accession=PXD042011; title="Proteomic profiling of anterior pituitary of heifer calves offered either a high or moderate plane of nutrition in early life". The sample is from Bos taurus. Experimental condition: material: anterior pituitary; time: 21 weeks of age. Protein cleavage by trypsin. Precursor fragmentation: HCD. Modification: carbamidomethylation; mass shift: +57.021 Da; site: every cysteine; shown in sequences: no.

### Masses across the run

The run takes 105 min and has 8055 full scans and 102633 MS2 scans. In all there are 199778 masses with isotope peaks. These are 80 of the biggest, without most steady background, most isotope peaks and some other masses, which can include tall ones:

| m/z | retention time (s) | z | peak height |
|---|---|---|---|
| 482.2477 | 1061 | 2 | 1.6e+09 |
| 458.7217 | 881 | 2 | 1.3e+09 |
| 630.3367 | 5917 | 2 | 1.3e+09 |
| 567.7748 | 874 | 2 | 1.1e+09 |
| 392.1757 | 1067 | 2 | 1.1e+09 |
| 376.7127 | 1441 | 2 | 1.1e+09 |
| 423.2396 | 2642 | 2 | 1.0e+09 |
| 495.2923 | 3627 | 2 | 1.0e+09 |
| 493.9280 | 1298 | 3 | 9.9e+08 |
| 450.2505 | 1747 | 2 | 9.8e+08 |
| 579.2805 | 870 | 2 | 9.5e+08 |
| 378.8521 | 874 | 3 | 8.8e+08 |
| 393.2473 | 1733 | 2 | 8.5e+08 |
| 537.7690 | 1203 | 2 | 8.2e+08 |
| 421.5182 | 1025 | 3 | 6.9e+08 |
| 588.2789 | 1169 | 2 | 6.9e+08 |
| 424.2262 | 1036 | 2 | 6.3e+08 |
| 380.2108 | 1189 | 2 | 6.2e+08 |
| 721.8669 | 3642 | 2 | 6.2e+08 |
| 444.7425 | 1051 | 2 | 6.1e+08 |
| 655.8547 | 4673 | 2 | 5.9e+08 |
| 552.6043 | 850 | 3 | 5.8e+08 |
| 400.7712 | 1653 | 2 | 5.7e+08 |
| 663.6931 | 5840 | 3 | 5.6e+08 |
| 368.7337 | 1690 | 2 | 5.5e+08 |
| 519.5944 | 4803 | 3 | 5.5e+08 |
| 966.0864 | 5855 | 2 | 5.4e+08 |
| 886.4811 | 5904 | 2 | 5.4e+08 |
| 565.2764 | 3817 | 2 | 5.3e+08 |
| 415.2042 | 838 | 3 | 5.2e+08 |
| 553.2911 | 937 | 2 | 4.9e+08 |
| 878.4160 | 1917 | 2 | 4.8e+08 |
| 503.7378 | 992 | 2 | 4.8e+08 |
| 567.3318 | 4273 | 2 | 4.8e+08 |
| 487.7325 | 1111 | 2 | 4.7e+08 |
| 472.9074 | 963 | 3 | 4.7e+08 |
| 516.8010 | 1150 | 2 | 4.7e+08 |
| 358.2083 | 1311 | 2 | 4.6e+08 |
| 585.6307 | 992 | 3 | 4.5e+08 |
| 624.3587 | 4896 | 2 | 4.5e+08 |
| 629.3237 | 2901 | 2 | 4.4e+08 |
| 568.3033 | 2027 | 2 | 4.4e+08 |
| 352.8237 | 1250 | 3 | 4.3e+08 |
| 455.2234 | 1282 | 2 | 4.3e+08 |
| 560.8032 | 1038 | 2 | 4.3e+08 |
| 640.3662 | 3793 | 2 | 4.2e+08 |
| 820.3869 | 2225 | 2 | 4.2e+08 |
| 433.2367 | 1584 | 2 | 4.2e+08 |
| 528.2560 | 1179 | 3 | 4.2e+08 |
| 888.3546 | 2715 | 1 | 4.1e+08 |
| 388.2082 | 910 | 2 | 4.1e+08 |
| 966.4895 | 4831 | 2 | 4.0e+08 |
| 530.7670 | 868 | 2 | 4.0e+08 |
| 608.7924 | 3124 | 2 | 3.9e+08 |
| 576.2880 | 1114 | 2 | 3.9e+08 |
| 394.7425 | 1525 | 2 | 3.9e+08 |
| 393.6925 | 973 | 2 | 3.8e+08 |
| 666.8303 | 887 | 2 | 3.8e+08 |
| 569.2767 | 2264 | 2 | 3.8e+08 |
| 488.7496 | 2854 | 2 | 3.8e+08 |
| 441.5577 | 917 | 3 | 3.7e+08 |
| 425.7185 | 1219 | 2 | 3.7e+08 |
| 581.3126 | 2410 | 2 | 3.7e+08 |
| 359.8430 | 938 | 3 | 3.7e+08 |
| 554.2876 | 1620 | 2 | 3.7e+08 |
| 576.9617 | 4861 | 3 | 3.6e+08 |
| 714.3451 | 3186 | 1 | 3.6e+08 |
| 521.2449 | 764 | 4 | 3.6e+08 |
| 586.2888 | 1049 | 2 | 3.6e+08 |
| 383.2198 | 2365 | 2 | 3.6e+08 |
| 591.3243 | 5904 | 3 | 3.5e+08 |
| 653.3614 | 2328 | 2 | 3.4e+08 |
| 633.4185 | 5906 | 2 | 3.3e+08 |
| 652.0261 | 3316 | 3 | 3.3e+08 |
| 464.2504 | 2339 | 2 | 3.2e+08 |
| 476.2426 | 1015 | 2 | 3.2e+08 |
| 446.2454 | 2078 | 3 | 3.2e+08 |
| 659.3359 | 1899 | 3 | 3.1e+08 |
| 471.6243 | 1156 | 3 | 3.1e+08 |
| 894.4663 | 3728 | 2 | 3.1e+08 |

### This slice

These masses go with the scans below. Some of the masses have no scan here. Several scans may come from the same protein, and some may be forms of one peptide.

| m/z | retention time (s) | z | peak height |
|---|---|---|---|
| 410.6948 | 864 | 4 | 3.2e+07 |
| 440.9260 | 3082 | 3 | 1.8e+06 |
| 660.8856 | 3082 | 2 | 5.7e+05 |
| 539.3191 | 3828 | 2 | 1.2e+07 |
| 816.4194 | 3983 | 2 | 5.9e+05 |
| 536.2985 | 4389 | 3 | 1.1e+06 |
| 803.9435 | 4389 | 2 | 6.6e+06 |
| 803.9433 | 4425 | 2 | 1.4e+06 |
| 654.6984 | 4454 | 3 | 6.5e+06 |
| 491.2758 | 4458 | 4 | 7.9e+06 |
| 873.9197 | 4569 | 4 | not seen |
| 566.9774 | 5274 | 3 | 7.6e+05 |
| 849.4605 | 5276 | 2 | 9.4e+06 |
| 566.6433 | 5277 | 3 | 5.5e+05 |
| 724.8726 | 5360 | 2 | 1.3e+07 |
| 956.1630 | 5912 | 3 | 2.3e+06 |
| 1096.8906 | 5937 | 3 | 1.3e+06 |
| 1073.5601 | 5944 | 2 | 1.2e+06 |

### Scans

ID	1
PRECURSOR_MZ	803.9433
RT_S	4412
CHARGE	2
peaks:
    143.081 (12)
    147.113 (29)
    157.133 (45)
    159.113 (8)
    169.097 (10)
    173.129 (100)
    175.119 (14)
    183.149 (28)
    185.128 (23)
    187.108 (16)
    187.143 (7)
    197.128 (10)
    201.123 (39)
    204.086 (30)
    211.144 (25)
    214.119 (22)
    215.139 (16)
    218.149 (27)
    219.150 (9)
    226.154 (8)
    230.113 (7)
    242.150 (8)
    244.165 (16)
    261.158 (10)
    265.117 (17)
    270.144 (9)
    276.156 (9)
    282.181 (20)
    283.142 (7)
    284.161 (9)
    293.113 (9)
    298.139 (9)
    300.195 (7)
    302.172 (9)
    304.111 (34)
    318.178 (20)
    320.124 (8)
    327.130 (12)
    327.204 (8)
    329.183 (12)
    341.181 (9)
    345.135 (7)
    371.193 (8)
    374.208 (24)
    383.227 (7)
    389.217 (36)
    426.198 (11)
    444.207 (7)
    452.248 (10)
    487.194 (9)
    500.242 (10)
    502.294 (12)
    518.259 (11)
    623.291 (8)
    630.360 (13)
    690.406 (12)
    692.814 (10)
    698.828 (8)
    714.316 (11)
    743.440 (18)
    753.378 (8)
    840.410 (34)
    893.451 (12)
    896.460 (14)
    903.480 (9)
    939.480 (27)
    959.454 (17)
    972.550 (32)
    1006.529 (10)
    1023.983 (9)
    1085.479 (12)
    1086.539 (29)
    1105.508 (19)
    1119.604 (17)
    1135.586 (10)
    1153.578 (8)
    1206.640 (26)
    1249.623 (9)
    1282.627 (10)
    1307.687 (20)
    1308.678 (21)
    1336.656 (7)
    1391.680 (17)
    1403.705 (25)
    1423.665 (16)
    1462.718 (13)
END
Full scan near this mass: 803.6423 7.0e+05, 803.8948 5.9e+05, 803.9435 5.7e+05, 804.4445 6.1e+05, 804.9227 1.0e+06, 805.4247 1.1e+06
ID: VSITSFTQLQLAGNK, near certain
Source protein: FRAS1-related extracellular matrix protein 2 (FREM2, F1MFH3)
Matched peaks: 147.113 -> y1, 159.113 -> a2, 169.097 -> b2-H2O, 187.108 -> b2, 242.150 -> internal LAG, 261.158 -> y2, 282.181 -> b3-H2O, 284.161 -> internal SIT-H2O, 300.195 -> b3, 302.172 -> internal SIT, 318.178 -> y3, 383.227 -> b4-H2O, 389.217 -> y4, 502.294 -> y5, 630.360 -> y6, 743.440 -> y7, 972.550 -> y9, 1119.604 -> y10, 1206.640 -> y11, 1307.687 -> y12
Probably co-isolated: AAALEFLNRFEEAK/2 at m/z 804.92, with 143.081 -> b2, 214.119 -> b3, 218.149 -> y2, 327.204 -> b4, 893.451 -> y7, 1006.529 -> y8

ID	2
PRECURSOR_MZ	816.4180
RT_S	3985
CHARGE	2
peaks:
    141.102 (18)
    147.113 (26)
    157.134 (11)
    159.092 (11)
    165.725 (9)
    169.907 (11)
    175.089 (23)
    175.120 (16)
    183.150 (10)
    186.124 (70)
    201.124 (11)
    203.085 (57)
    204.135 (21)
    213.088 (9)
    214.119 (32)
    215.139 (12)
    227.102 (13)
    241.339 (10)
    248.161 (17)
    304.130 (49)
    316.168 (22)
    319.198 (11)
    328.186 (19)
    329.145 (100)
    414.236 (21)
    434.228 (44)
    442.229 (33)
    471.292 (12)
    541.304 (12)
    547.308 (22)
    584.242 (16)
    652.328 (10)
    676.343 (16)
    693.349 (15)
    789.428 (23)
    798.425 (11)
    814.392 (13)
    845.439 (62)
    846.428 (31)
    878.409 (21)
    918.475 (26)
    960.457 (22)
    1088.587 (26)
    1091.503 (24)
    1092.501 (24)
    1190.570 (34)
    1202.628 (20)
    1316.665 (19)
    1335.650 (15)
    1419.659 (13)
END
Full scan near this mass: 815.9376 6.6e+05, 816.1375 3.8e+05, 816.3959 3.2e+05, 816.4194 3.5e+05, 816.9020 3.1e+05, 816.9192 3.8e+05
ID: MAINNGLEIEIGETK, near certain
Source protein: FRAS1-related extracellular matrix protein 2 (FREM2, F1MFH3)
Matched peaks: 147.113 -> y1, 175.089 -> a2, 203.085 -> b2, 248.161 -> y2, 316.168 -> b3, 434.228 -> y4, 547.308 -> y5, 584.242 -> b6-NH3, 676.343 -> y6, 789.428 -> y7, 918.475 -> y8, 1088.587 -> y10, 1202.628 -> y11, 1316.665 -> y12

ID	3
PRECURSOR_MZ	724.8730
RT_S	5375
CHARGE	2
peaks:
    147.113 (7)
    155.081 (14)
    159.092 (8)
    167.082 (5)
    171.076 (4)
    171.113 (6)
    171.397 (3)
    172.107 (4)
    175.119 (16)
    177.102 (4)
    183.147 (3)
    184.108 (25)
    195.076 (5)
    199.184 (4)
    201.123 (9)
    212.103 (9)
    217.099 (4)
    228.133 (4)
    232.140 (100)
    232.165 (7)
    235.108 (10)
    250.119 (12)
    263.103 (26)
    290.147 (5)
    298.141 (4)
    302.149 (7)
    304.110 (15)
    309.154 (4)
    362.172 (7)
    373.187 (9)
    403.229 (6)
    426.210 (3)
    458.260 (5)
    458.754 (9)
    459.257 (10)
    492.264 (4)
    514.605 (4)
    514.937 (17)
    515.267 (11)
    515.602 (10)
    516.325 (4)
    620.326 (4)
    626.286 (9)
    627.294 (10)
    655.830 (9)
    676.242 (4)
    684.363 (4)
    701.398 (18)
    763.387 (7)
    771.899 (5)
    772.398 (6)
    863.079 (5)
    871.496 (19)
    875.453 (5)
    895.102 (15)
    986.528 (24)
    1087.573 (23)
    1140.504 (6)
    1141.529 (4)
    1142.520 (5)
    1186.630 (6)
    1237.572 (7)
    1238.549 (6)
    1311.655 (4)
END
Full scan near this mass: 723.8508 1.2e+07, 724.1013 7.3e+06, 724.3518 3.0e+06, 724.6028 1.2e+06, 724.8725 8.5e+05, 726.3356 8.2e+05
ID: FDVTDGINALIDR, near certain
Source protein: FRAS1-related extracellular matrix protein 2 (FREM2, F1MFH3)
Matched peaks: 175.119 -> y1, 235.108 -> a2, 263.103 -> b2, 290.147 -> y2, 362.172 -> b3, 403.229 -> y3, 684.363 -> y6-NH3, 701.398 -> y6, 871.496 -> y8, 986.528 -> y9, 1087.573 -> y10, 1186.630 -> y11

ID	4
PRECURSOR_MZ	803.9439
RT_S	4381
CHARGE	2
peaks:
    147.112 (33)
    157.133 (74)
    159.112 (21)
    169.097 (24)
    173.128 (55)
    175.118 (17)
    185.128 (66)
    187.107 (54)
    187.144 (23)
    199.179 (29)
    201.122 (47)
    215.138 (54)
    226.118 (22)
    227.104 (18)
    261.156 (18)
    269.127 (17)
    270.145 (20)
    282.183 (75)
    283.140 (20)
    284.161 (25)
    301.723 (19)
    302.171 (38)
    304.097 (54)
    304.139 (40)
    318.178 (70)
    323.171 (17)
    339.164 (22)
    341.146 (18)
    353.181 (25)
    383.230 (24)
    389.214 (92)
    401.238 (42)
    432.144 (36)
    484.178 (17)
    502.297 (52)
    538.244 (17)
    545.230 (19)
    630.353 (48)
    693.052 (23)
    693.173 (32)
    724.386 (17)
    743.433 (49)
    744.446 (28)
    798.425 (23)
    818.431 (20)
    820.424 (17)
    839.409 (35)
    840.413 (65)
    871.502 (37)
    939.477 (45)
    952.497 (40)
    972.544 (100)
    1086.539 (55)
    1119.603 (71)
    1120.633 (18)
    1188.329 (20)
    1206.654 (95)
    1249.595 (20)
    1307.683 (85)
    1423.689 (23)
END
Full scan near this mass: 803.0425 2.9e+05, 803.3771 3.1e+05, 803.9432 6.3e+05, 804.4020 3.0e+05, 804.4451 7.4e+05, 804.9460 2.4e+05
The same precursor as scan 1. Shared peaks include scan 1's y4, y5, y6, y7, y9, y10, y11 and y12.
ID: VSITSFTQLQLAGNK, near certain
Source protein: FRAS1-related extracellular matrix protein 2 (FREM2, F1MFH3)
Matched peaks: 147.112 -> y1, 157.133 -> internal LA-CO, 159.112 -> a2, 169.097 -> b2-H2O, 173.128 -> internal SI-CO, 185.128 -> internal LA, 187.107 -> b2, 187.144 -> internal IT-CO, 201.122 -> internal SI, 215.138 -> internal IT, 261.156 -> y2, 282.183 -> b3-H2O, 284.161 -> internal SIT-H2O, 302.171 -> internal SIT, 318.178 -> y3, 383.230 -> b4-H2O, 389.214 -> y4, 401.238 -> b4, 502.297 -> y5, 630.353 -> y6, 743.433 -> y7, 871.502 -> y8, 972.544 -> y9, 1119.603 -> y10, 1206.654 -> y11, 1307.683 -> y12

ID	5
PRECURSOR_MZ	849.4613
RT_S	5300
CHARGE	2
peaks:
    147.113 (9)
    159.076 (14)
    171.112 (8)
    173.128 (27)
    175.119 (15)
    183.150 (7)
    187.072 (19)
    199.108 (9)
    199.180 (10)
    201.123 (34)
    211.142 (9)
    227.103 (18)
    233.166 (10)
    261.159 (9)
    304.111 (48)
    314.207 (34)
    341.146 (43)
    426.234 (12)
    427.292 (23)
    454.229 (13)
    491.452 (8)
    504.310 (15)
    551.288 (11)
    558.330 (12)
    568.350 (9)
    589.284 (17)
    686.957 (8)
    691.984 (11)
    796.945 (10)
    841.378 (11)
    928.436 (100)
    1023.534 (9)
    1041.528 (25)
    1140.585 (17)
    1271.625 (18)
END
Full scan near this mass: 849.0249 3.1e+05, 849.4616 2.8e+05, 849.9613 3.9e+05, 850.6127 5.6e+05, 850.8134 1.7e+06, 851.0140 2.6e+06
ID: TVLIMVIPVDDETPR, near certain
Source protein: FRAS1-related extracellular matrix protein 2 (FREM2, F1MFH3)
Matched peaks: 171.112 -> internal TP-CO, 173.128 -> a2, 175.119 -> y1, 183.150 -> internal IP-CO, 199.108 -> internal TP, 201.123 -> b2, 211.142 -> internal IP, 314.207 -> b3, 427.292 -> b4, 558.330 -> b5, 928.436 -> y8, 1041.528 -> y9, 1140.585 -> y10, 1271.625 -> y11

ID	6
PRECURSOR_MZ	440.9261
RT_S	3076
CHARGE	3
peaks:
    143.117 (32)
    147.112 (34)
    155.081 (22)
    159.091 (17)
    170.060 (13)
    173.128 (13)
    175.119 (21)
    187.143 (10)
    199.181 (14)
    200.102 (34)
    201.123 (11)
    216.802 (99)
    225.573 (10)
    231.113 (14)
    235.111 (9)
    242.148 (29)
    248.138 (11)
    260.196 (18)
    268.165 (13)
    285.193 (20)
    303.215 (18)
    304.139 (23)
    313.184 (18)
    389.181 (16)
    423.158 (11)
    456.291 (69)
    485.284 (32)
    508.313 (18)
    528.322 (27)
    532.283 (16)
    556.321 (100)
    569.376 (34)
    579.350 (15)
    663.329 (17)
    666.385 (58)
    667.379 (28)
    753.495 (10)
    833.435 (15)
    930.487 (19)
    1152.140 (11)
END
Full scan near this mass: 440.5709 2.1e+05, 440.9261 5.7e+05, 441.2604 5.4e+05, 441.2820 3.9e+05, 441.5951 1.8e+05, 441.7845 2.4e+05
ID: SRAGIAVSAFTLK, near certain
Source protein: FRAS1-related extracellular matrix protein 2 (FREM2, F1MFH3)
Matched peaks: 147.112 -> y1, 242.148 -> internal AGI, 260.196 -> y2, 485.284 -> b5, 508.313 -> y4, 528.322 -> a6, 556.321 -> b6, 579.350 -> y5, 666.385 -> y6
Probably co-isolated: AGALLPAIR/2 at m/z 441.28, with 175.119 -> y1, 200.102 -> b3, 313.184 -> b4, 456.291 -> y4, 569.376 -> y5, 753.495 -> y7

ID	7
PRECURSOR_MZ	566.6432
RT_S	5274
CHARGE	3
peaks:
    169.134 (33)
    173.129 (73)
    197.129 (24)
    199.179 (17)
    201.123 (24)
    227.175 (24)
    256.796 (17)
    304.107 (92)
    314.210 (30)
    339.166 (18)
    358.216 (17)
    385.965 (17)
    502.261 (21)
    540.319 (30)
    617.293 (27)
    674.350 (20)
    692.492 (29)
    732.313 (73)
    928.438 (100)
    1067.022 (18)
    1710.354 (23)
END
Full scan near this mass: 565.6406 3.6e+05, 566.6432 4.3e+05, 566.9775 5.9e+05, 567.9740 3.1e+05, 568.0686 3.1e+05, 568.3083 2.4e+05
Same neutral mass as scan 5, in a different charge state and at about the same time. The peaks in common include that scan's b2, b3 and y8.
ID: TVLIMVIPVDDETPR, very likely
Source protein: FRAS1-related extracellular matrix protein 2 (FREM2, F1MFH3)
Matched peaks: 169.134 -> internal PV-CO, 173.129 -> a2, 197.129 -> internal PV, 199.179 -> internal LI-CO, 201.123 -> b2, 227.175 -> internal LI, 314.210 -> b3, 358.216 -> internal LIM, 502.261 -> y4, 540.319 -> b5-H2O, 617.293 -> y5, 732.313 -> y6, 928.438 -> y8

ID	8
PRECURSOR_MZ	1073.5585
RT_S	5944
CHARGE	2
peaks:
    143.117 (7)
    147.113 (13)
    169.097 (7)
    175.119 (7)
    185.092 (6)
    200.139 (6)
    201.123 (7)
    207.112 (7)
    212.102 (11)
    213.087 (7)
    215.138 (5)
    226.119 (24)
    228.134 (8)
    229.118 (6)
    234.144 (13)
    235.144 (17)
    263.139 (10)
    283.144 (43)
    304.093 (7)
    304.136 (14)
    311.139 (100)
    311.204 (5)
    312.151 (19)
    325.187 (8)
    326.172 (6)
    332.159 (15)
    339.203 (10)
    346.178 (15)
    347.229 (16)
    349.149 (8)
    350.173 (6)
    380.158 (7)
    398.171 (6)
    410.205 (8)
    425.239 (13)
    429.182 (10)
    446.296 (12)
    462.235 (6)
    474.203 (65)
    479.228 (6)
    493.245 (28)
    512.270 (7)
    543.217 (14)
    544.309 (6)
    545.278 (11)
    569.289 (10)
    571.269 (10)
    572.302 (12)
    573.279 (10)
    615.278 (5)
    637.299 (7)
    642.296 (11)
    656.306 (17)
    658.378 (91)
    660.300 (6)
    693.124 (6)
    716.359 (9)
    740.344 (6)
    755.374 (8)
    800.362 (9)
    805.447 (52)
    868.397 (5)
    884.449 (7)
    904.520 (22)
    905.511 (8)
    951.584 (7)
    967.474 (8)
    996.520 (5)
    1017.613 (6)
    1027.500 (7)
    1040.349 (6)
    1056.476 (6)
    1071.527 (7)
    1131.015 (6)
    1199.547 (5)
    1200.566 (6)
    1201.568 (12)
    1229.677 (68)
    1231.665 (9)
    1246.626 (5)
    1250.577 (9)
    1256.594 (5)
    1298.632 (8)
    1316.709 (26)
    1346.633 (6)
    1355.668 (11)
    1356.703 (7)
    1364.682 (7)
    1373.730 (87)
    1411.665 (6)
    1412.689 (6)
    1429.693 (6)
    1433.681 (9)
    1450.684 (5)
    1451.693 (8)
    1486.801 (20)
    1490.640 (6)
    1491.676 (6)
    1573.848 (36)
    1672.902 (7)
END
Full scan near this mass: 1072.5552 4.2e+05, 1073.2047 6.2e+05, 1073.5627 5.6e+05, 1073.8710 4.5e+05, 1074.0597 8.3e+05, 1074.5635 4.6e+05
ID: YFYVSIGSPDIVFPDVISK, near certain
Source protein: FRAS1-related extracellular matrix protein 2 (FREM2, F1MFH3)
Matched peaks: 147.113 -> y1, 185.092 -> internal SP, 201.123 -> internal SI, 213.087 -> internal PD, 229.118 -> internal DI, 234.144 -> y2, 235.144 -> internal YV-CO, 263.139 -> internal YV, 283.144 -> a2, 311.139 -> b2, 326.172 -> internal PDI, 332.159 -> internal YVS-H2O, 347.229 -> y3, 350.173 -> internal YVS, 410.205 -> internal FYV, 425.239 -> internal PDIV, 446.296 -> y4, 474.203 -> b3, 512.270 -> internal PDVIS, 642.296 -> b5-H2O, 658.378 -> y6, 660.300 -> b5, 755.374 -> b6-H2O, 805.447 -> y7, 904.520 -> y8, 1229.677 -> y11, 1316.709 -> y12, 1356.703 -> y13-NH3, 1373.730 -> y13, 1486.801 -> y14, 1573.848 -> y15, 1672.902 -> y16

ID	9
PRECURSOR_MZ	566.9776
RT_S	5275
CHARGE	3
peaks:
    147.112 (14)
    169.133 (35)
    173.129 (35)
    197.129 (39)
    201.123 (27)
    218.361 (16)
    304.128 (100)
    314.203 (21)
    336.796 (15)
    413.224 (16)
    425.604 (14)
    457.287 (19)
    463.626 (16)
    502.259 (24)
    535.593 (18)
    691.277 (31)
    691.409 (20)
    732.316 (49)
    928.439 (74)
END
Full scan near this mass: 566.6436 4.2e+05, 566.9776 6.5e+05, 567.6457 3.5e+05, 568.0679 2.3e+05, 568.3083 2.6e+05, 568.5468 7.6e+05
ID: TVLIMVIPVDDETPR as its M+1 isotope, very likely
Source protein: FRAS1-related extracellular matrix protein 2 (FREM2, F1MFH3)
Matched peaks: 173.129 -> a2, 201.123 -> b2, 314.203 -> b3, 457.287 -> internal VLIM, 502.259 -> y4, 732.316 -> y6, 928.439 -> y8

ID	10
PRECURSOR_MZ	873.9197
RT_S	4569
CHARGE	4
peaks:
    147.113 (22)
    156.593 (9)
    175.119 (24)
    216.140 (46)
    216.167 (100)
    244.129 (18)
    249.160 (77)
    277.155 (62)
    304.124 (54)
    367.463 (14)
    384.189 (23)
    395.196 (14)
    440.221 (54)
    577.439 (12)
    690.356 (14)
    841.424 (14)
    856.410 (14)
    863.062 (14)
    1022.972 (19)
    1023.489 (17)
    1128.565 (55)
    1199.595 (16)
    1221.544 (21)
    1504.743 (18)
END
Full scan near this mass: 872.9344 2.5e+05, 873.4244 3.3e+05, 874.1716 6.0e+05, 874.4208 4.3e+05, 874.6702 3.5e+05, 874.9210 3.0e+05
ID: IYYIHTADDEVKMDSFEFQVTDGRNPVFR, toss-up
Source protein: FRAS1-related extracellular matrix protein 2 (FREM2, F1MFH3), if the peptide is right
Matched peaks: 175.119 -> y1, 249.160 -> a2, 277.155 -> b2, 440.221 -> b3, 690.356 -> b5, 1022.972 -> y17++, 1221.544 -> b10

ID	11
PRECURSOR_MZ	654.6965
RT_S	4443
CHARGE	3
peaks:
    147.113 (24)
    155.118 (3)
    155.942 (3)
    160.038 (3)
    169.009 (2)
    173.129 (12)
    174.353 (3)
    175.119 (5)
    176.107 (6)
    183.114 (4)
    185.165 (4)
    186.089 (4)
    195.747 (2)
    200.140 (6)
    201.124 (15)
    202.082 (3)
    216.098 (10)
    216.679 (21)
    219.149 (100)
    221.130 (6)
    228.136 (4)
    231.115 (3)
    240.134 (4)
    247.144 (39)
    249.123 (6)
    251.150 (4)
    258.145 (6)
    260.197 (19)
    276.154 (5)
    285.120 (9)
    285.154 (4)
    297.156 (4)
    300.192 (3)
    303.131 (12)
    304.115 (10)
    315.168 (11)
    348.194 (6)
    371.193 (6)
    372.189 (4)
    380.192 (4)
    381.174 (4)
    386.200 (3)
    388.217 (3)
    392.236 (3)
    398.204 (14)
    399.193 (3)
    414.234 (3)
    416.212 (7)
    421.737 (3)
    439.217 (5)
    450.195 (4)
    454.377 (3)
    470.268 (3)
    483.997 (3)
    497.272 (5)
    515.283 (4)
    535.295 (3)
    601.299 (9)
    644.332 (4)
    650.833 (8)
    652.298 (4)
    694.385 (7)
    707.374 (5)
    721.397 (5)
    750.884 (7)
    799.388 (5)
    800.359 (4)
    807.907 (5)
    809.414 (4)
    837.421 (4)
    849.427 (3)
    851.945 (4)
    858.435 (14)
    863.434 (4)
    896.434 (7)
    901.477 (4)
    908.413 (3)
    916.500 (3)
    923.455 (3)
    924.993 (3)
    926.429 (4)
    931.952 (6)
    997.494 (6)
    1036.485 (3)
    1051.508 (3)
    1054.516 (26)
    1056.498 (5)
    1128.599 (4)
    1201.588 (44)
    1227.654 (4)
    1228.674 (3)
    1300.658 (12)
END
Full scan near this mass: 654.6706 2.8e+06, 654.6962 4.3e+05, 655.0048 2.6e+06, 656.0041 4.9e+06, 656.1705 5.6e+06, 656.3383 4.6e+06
ID: LSGQVLHVGGIFHLEDIK, near certain
Source protein: FRAS1-related extracellular matrix protein 2 (FREM2, F1MFH3)
Matched peaks: 147.113 -> y1, 173.129 -> a2, 183.114 -> b2-H2O, 201.124 -> b2, 240.134 -> b3-H2O, 258.145 -> b3, 260.197 -> y2, 386.200 -> b4, 721.397 -> b14-NH3++, 851.945 -> b16++, 901.477 -> y7, 916.500 -> y17-NH3++, 924.993 -> y17++, 1128.599 -> y10, 1227.654 -> y11
Probably co-isolated: VFTNSLVFGTSDRVYEK/3 at m/z 654.67, with 247.144 -> b2, 276.154 -> y2, 348.194 -> b3, 439.217 -> y3, 694.385 -> y5, 809.414 -> y6, 997.494 -> y8, 1054.516 -> y9, 1201.588 -> y10, 1300.658 -> y11

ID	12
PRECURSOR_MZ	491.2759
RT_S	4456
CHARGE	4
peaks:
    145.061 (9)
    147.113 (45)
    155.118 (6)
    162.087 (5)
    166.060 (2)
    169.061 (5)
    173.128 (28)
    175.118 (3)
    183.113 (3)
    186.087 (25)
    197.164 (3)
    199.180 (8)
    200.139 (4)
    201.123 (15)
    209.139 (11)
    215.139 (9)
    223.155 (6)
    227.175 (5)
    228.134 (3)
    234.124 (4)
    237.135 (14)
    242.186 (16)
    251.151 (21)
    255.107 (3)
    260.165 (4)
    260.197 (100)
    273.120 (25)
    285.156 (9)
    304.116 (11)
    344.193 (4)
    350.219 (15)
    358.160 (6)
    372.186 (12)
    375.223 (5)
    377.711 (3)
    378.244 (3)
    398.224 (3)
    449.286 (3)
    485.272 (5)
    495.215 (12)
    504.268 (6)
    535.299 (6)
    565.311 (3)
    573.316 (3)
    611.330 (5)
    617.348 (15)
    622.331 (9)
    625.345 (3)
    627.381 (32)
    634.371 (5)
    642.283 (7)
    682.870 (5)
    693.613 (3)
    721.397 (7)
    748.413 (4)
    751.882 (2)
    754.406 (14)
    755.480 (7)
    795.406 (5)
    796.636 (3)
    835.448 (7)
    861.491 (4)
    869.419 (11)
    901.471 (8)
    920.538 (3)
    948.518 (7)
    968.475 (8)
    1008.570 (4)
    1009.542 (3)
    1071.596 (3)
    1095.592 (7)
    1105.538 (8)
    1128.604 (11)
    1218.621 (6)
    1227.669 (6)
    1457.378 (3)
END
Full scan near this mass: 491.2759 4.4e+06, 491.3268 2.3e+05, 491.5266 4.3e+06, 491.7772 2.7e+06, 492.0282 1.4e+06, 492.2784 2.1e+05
Same neutral mass as scan 11, in a different charge state and at about the same time. The peaks in common include scan 11's b2, y1, y2, y7, y10 and y11.
ID: LSGQVLHVGGIFHLEDIK, near certain
Source protein: FRAS1-related extracellular matrix protein 2 (FREM2, F1MFH3)
Matched peaks: 147.113 -> y1, 173.128 -> a2, 183.113 -> b2-H2O, 201.123 -> b2, 228.134 -> internal GGI, 242.186 -> y2-H2O, 255.107 -> internal SGQ-H2O, 260.197 -> y2, 273.120 -> internal SGQ, 285.156 -> internal GQV, 350.219 -> internal VLH, 358.160 -> internal LED, 372.186 -> internal SGQV, 375.223 -> y3, 377.711 -> y6++, 449.286 -> internal VLHV, 485.272 -> b5, 504.268 -> y4, 617.348 -> y5, 682.870 -> y12++, 721.397 -> b14-NH3++, 754.406 -> y6, 901.471 -> y7, 948.518 -> b10, 1071.596 -> y9, 1128.604 -> y10, 1227.669 -> y11

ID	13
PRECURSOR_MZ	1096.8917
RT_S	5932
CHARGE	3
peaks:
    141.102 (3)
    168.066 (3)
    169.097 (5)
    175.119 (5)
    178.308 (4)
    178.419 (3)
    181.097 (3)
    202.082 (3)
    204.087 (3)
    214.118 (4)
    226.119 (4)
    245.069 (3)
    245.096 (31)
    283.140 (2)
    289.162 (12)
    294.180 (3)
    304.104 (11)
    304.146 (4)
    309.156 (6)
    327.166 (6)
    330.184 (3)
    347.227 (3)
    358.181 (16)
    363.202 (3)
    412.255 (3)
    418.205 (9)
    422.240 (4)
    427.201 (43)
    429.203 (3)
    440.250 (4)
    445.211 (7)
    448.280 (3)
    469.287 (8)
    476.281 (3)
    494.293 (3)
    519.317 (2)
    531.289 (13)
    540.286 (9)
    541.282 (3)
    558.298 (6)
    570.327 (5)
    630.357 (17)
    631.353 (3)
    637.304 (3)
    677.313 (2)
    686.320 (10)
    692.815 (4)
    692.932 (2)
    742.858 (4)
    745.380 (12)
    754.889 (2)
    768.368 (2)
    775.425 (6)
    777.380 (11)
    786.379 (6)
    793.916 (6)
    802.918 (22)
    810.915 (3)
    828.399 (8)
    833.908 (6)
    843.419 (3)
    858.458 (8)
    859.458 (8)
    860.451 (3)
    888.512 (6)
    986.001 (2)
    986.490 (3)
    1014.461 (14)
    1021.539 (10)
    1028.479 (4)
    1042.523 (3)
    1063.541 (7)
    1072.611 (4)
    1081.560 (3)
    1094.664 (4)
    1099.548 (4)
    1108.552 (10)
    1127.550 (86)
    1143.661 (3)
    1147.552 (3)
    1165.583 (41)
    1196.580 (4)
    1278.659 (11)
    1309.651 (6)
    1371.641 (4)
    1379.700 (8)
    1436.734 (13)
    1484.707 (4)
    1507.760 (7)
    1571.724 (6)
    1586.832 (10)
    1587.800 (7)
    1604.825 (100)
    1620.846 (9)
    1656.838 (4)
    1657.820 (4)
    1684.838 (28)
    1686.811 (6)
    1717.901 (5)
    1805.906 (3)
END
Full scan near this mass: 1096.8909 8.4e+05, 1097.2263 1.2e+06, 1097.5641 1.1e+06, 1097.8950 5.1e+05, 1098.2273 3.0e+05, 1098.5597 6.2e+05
ID: VNVRPM[Oxidation]DGELPM[Oxidation]LSLPAGTLGSYLDVLENR, near certain
Source protein: FRAS1-related extracellular matrix protein 2 (FREM2, F1MFH3)
Matched peaks: 141.102 -> internal PA-CO, 169.097 -> internal PA, 175.119 -> y1, 214.118 -> b2, 226.119 -> internal PAG, 245.096 -> internal PM[Oxidation], 289.162 -> y2, 327.166 -> internal PAGT, 358.181 -> internal LPM[Oxidation], 418.205 -> y3, 440.250 -> internal PAGTL, 445.211 -> internal PM[Oxidation]LS, 469.287 -> b4, 531.289 -> y4, 558.298 -> internal PM[Oxidation]LSL, 630.357 -> y5, 677.313 -> b12-H2O++, 686.320 -> b12++, 742.858 -> b13++, 745.380 -> y6, 777.380 -> b14-H2O++, 786.379 -> b14++, 793.916 -> y15-H2O++, 802.918 -> y15++, 828.399 -> b7, 833.908 -> b15-H2O++, 858.458 -> y7, 859.458 -> y16++, 1014.461 -> b9, 1021.539 -> y8, 1081.560 -> y20++, 1099.548 -> a10, 1108.552 -> y9, 1127.550 -> b10, 1147.552 -> y10-H2O, 1165.583 -> y10, 1278.659 -> y11, 1371.641 -> b12, 1379.700 -> y12, 1436.734 -> y13, 1484.707 -> b13, 1507.760 -> y14, 1586.832 -> y15-H2O, 1587.800 -> y15-NH3, 1604.825 -> y15, 1620.846 -> b15-CH4SO, 1656.838 -> a15, 1684.838 -> b15, 1717.901 -> y16

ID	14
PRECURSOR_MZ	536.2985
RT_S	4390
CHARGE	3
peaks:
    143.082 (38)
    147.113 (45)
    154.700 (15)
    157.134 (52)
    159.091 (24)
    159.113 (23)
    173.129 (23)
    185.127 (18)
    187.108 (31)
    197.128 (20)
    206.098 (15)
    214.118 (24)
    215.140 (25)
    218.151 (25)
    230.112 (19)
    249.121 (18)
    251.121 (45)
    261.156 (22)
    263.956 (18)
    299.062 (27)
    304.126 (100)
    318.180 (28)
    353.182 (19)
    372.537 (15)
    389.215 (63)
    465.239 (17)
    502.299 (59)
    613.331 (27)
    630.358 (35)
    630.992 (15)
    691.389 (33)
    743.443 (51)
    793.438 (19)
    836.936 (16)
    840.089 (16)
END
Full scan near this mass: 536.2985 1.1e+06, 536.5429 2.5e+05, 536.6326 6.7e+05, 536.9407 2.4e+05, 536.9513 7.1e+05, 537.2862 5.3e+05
Same neutral mass as scan 4, at another charge and at about the same time. Recurring here: scan 4's b2, y1, y2, y3, y4, y5, y6 and y7.
ID: VSITSFTQLQLAGNK, near certain
Source protein: FRAS1-related extracellular matrix protein 2 (FREM2, F1MFH3)
Matched peaks: 147.113 -> y1, 159.113 -> a2, 187.108 -> b2, 261.156 -> y2, 318.180 -> y3, 389.215 -> y4, 502.299 -> y5, 613.331 -> y6-NH3, 630.358 -> y6, 743.443 -> y7

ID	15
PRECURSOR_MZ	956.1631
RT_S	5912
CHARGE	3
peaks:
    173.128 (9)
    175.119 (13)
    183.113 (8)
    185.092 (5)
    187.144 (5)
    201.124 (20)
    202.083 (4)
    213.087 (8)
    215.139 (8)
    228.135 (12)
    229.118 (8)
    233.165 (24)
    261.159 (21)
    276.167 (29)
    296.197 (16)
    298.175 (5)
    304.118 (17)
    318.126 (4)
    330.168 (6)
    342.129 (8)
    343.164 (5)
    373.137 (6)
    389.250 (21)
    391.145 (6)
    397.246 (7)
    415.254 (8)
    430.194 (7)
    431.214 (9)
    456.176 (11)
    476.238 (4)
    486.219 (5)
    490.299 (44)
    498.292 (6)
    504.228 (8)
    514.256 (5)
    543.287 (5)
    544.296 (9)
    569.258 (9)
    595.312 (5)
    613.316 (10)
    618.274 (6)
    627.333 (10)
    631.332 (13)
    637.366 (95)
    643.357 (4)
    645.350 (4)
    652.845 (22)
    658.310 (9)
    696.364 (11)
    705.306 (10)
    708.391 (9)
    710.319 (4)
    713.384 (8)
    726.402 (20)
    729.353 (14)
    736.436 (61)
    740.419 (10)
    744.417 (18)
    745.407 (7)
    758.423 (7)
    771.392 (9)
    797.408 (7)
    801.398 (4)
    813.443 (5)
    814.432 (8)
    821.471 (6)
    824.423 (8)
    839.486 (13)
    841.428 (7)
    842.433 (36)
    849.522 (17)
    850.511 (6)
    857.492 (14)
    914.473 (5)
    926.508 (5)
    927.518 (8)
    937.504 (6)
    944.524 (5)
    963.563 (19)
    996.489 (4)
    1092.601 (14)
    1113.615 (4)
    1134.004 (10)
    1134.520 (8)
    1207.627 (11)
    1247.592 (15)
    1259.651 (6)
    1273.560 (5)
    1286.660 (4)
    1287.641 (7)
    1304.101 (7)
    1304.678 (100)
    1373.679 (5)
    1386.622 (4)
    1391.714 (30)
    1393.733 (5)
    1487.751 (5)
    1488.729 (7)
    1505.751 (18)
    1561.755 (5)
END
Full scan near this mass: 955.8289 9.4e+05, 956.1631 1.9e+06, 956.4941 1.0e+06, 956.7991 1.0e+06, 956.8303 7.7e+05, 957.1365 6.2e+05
ID: VTLTTDLLSTSDLNSPDENLVFTITR as its M+1 isotope, near certain
Source protein: FRAS1-related extracellular matrix protein 2 (FREM2, F1MFH3)
Matched peaks: 173.128 -> a2, 175.119 -> y1, 183.113 -> b2-H2O, 185.092 -> internal SP, 187.144 -> internal TL-CO, 201.124 -> b2, 202.083 -> internal NS, 213.087 -> internal PD, 215.139 -> internal TL, 228.135 -> internal LN, 229.118 -> internal DL, 276.167 -> y2, 296.197 -> b3-H2O, 330.168 -> internal TDL, 342.129 -> internal PDE, 389.250 -> y3, 391.145 -> internal STSD, 397.246 -> b4-H2O, 415.254 -> b4, 430.194 -> internal SDLN, 431.214 -> internal LTTD, 490.299 -> y4, 498.292 -> b5-H2O, 569.258 -> internal PDENL, 595.312 -> y10-H2O++, 613.316 -> b6-H2O, 631.332 -> b6, 637.366 -> y5, 652.845 -> y11++, 696.364 -> y12++, 726.402 -> b7-H2O, 736.436 -> y6, 744.417 -> b7, 839.486 -> b8-H2O, 849.522 -> y7, 857.492 -> b8, 926.508 -> b9-H2O, 927.518 -> b9-H2O iso1, 944.524 -> b9, 963.563 -> y8, 996.489 -> y18-NH3++, 1092.601 -> y9, 1207.627 -> y10, 1286.660 -> y11-H2O, 1287.641 -> y11-NH3, 1304.678 -> y11, 1391.714 -> y12, 1487.751 -> y13-H2O, 1488.729 -> y13-NH3, 1505.751 -> y13

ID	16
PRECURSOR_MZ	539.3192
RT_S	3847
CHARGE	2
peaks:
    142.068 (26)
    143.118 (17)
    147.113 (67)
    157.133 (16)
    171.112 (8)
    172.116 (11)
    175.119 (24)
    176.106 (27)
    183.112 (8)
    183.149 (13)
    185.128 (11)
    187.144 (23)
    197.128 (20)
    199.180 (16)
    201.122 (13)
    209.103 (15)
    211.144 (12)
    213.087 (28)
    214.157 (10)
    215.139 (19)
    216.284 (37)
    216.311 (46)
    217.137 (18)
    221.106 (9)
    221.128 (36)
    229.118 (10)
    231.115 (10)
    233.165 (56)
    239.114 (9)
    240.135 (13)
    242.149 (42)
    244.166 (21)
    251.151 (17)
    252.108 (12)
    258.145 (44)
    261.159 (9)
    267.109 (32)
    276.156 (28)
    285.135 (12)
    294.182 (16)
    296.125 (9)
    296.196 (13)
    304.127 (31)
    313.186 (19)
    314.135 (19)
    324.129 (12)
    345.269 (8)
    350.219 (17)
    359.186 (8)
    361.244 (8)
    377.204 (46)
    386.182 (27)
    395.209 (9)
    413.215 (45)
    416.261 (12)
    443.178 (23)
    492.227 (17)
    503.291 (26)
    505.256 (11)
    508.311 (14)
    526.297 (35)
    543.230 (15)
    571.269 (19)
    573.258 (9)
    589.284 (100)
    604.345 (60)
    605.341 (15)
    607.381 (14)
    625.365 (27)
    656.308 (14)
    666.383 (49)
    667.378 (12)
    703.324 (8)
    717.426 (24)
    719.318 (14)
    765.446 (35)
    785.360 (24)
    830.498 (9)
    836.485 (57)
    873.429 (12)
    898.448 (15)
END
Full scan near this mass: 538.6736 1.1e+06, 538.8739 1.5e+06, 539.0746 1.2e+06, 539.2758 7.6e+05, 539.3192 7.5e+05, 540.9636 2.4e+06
Relative to scan 6, this peptide measures about 243.13 Da lighter. The peaks in common include that scan's y1, y4 and y6. Shifted by that mass: that scan's b5 to 242.149 (b3 here), b6 to 313.186 (b4 here).
ID: AGIAVSAFTLK, near certain
Source protein: FRAS1-related extracellular matrix protein 2 (FREM2, F1MFH3)
Matched peaks: 147.113 -> y1, 214.157 -> a3, 242.149 -> b3, 313.186 -> b4, 361.244 -> y3, 508.311 -> y4, 666.383 -> y6, 765.446 -> y7, 836.485 -> y8

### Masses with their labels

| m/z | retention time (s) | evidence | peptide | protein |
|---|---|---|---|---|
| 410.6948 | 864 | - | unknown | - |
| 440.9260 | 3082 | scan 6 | SRAGIAVSAFTLK | FREM2 |
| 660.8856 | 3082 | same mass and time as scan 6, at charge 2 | SRAGIAVSAFTLK | FREM2 |
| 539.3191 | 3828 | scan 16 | AGIAVSAFTLK | FREM2 |
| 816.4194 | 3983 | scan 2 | MAINNGLEIEIGETK | FREM2 |
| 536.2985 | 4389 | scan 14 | VSITSFTQLQLAGNK | FREM2 |
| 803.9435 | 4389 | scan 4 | VSITSFTQLQLAGNK | FREM2 |
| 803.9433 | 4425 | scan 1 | VSITSFTQLQLAGNK | FREM2 |
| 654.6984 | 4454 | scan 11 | LSGQVLHVGGIFHLEDIK | FREM2 |
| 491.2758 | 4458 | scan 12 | LSGQVLHVGGIFHLEDIK | FREM2 |
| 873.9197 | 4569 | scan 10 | IYYIHTADDEVKMDSFEFQVTDGRNPVFR (uncertain) | FREM2, if the peptide is right |
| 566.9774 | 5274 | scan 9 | TVLIMVIPVDDETPR as its M+1 isotope | FREM2 |
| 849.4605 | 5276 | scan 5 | TVLIMVIPVDDETPR | FREM2 |
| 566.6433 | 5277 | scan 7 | TVLIMVIPVDDETPR | FREM2 |
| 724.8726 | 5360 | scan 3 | FDVTDGINALIDR | FREM2 |
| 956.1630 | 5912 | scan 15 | VTLTTDLLSTSDLNSPDENLVFTITR as its M+1 isotope | FREM2 |
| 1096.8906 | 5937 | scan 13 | VNVRPM[Oxidation]DGELPM[Oxidation]LSLPAGTLGSYLDVLENR | FREM2 |
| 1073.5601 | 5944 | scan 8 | YFYVSIGSPDIVFPDVISK | FREM2 |

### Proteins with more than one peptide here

- Scans 1, 2, 3, 4, 5, 6, 7, 8, 9, 11, 12, 13, 14, 15 and 16: 10 peptides of FRAS1-related extracellular matrix protein 2 (FREM2, F1MFH3). These scans cover residues 879-896, 931-960, 1127-1139, 1291-1320, 1396-1427, 1437-1462 and 1477-1491 of its 3172 residues. Scan 10 may belong here too.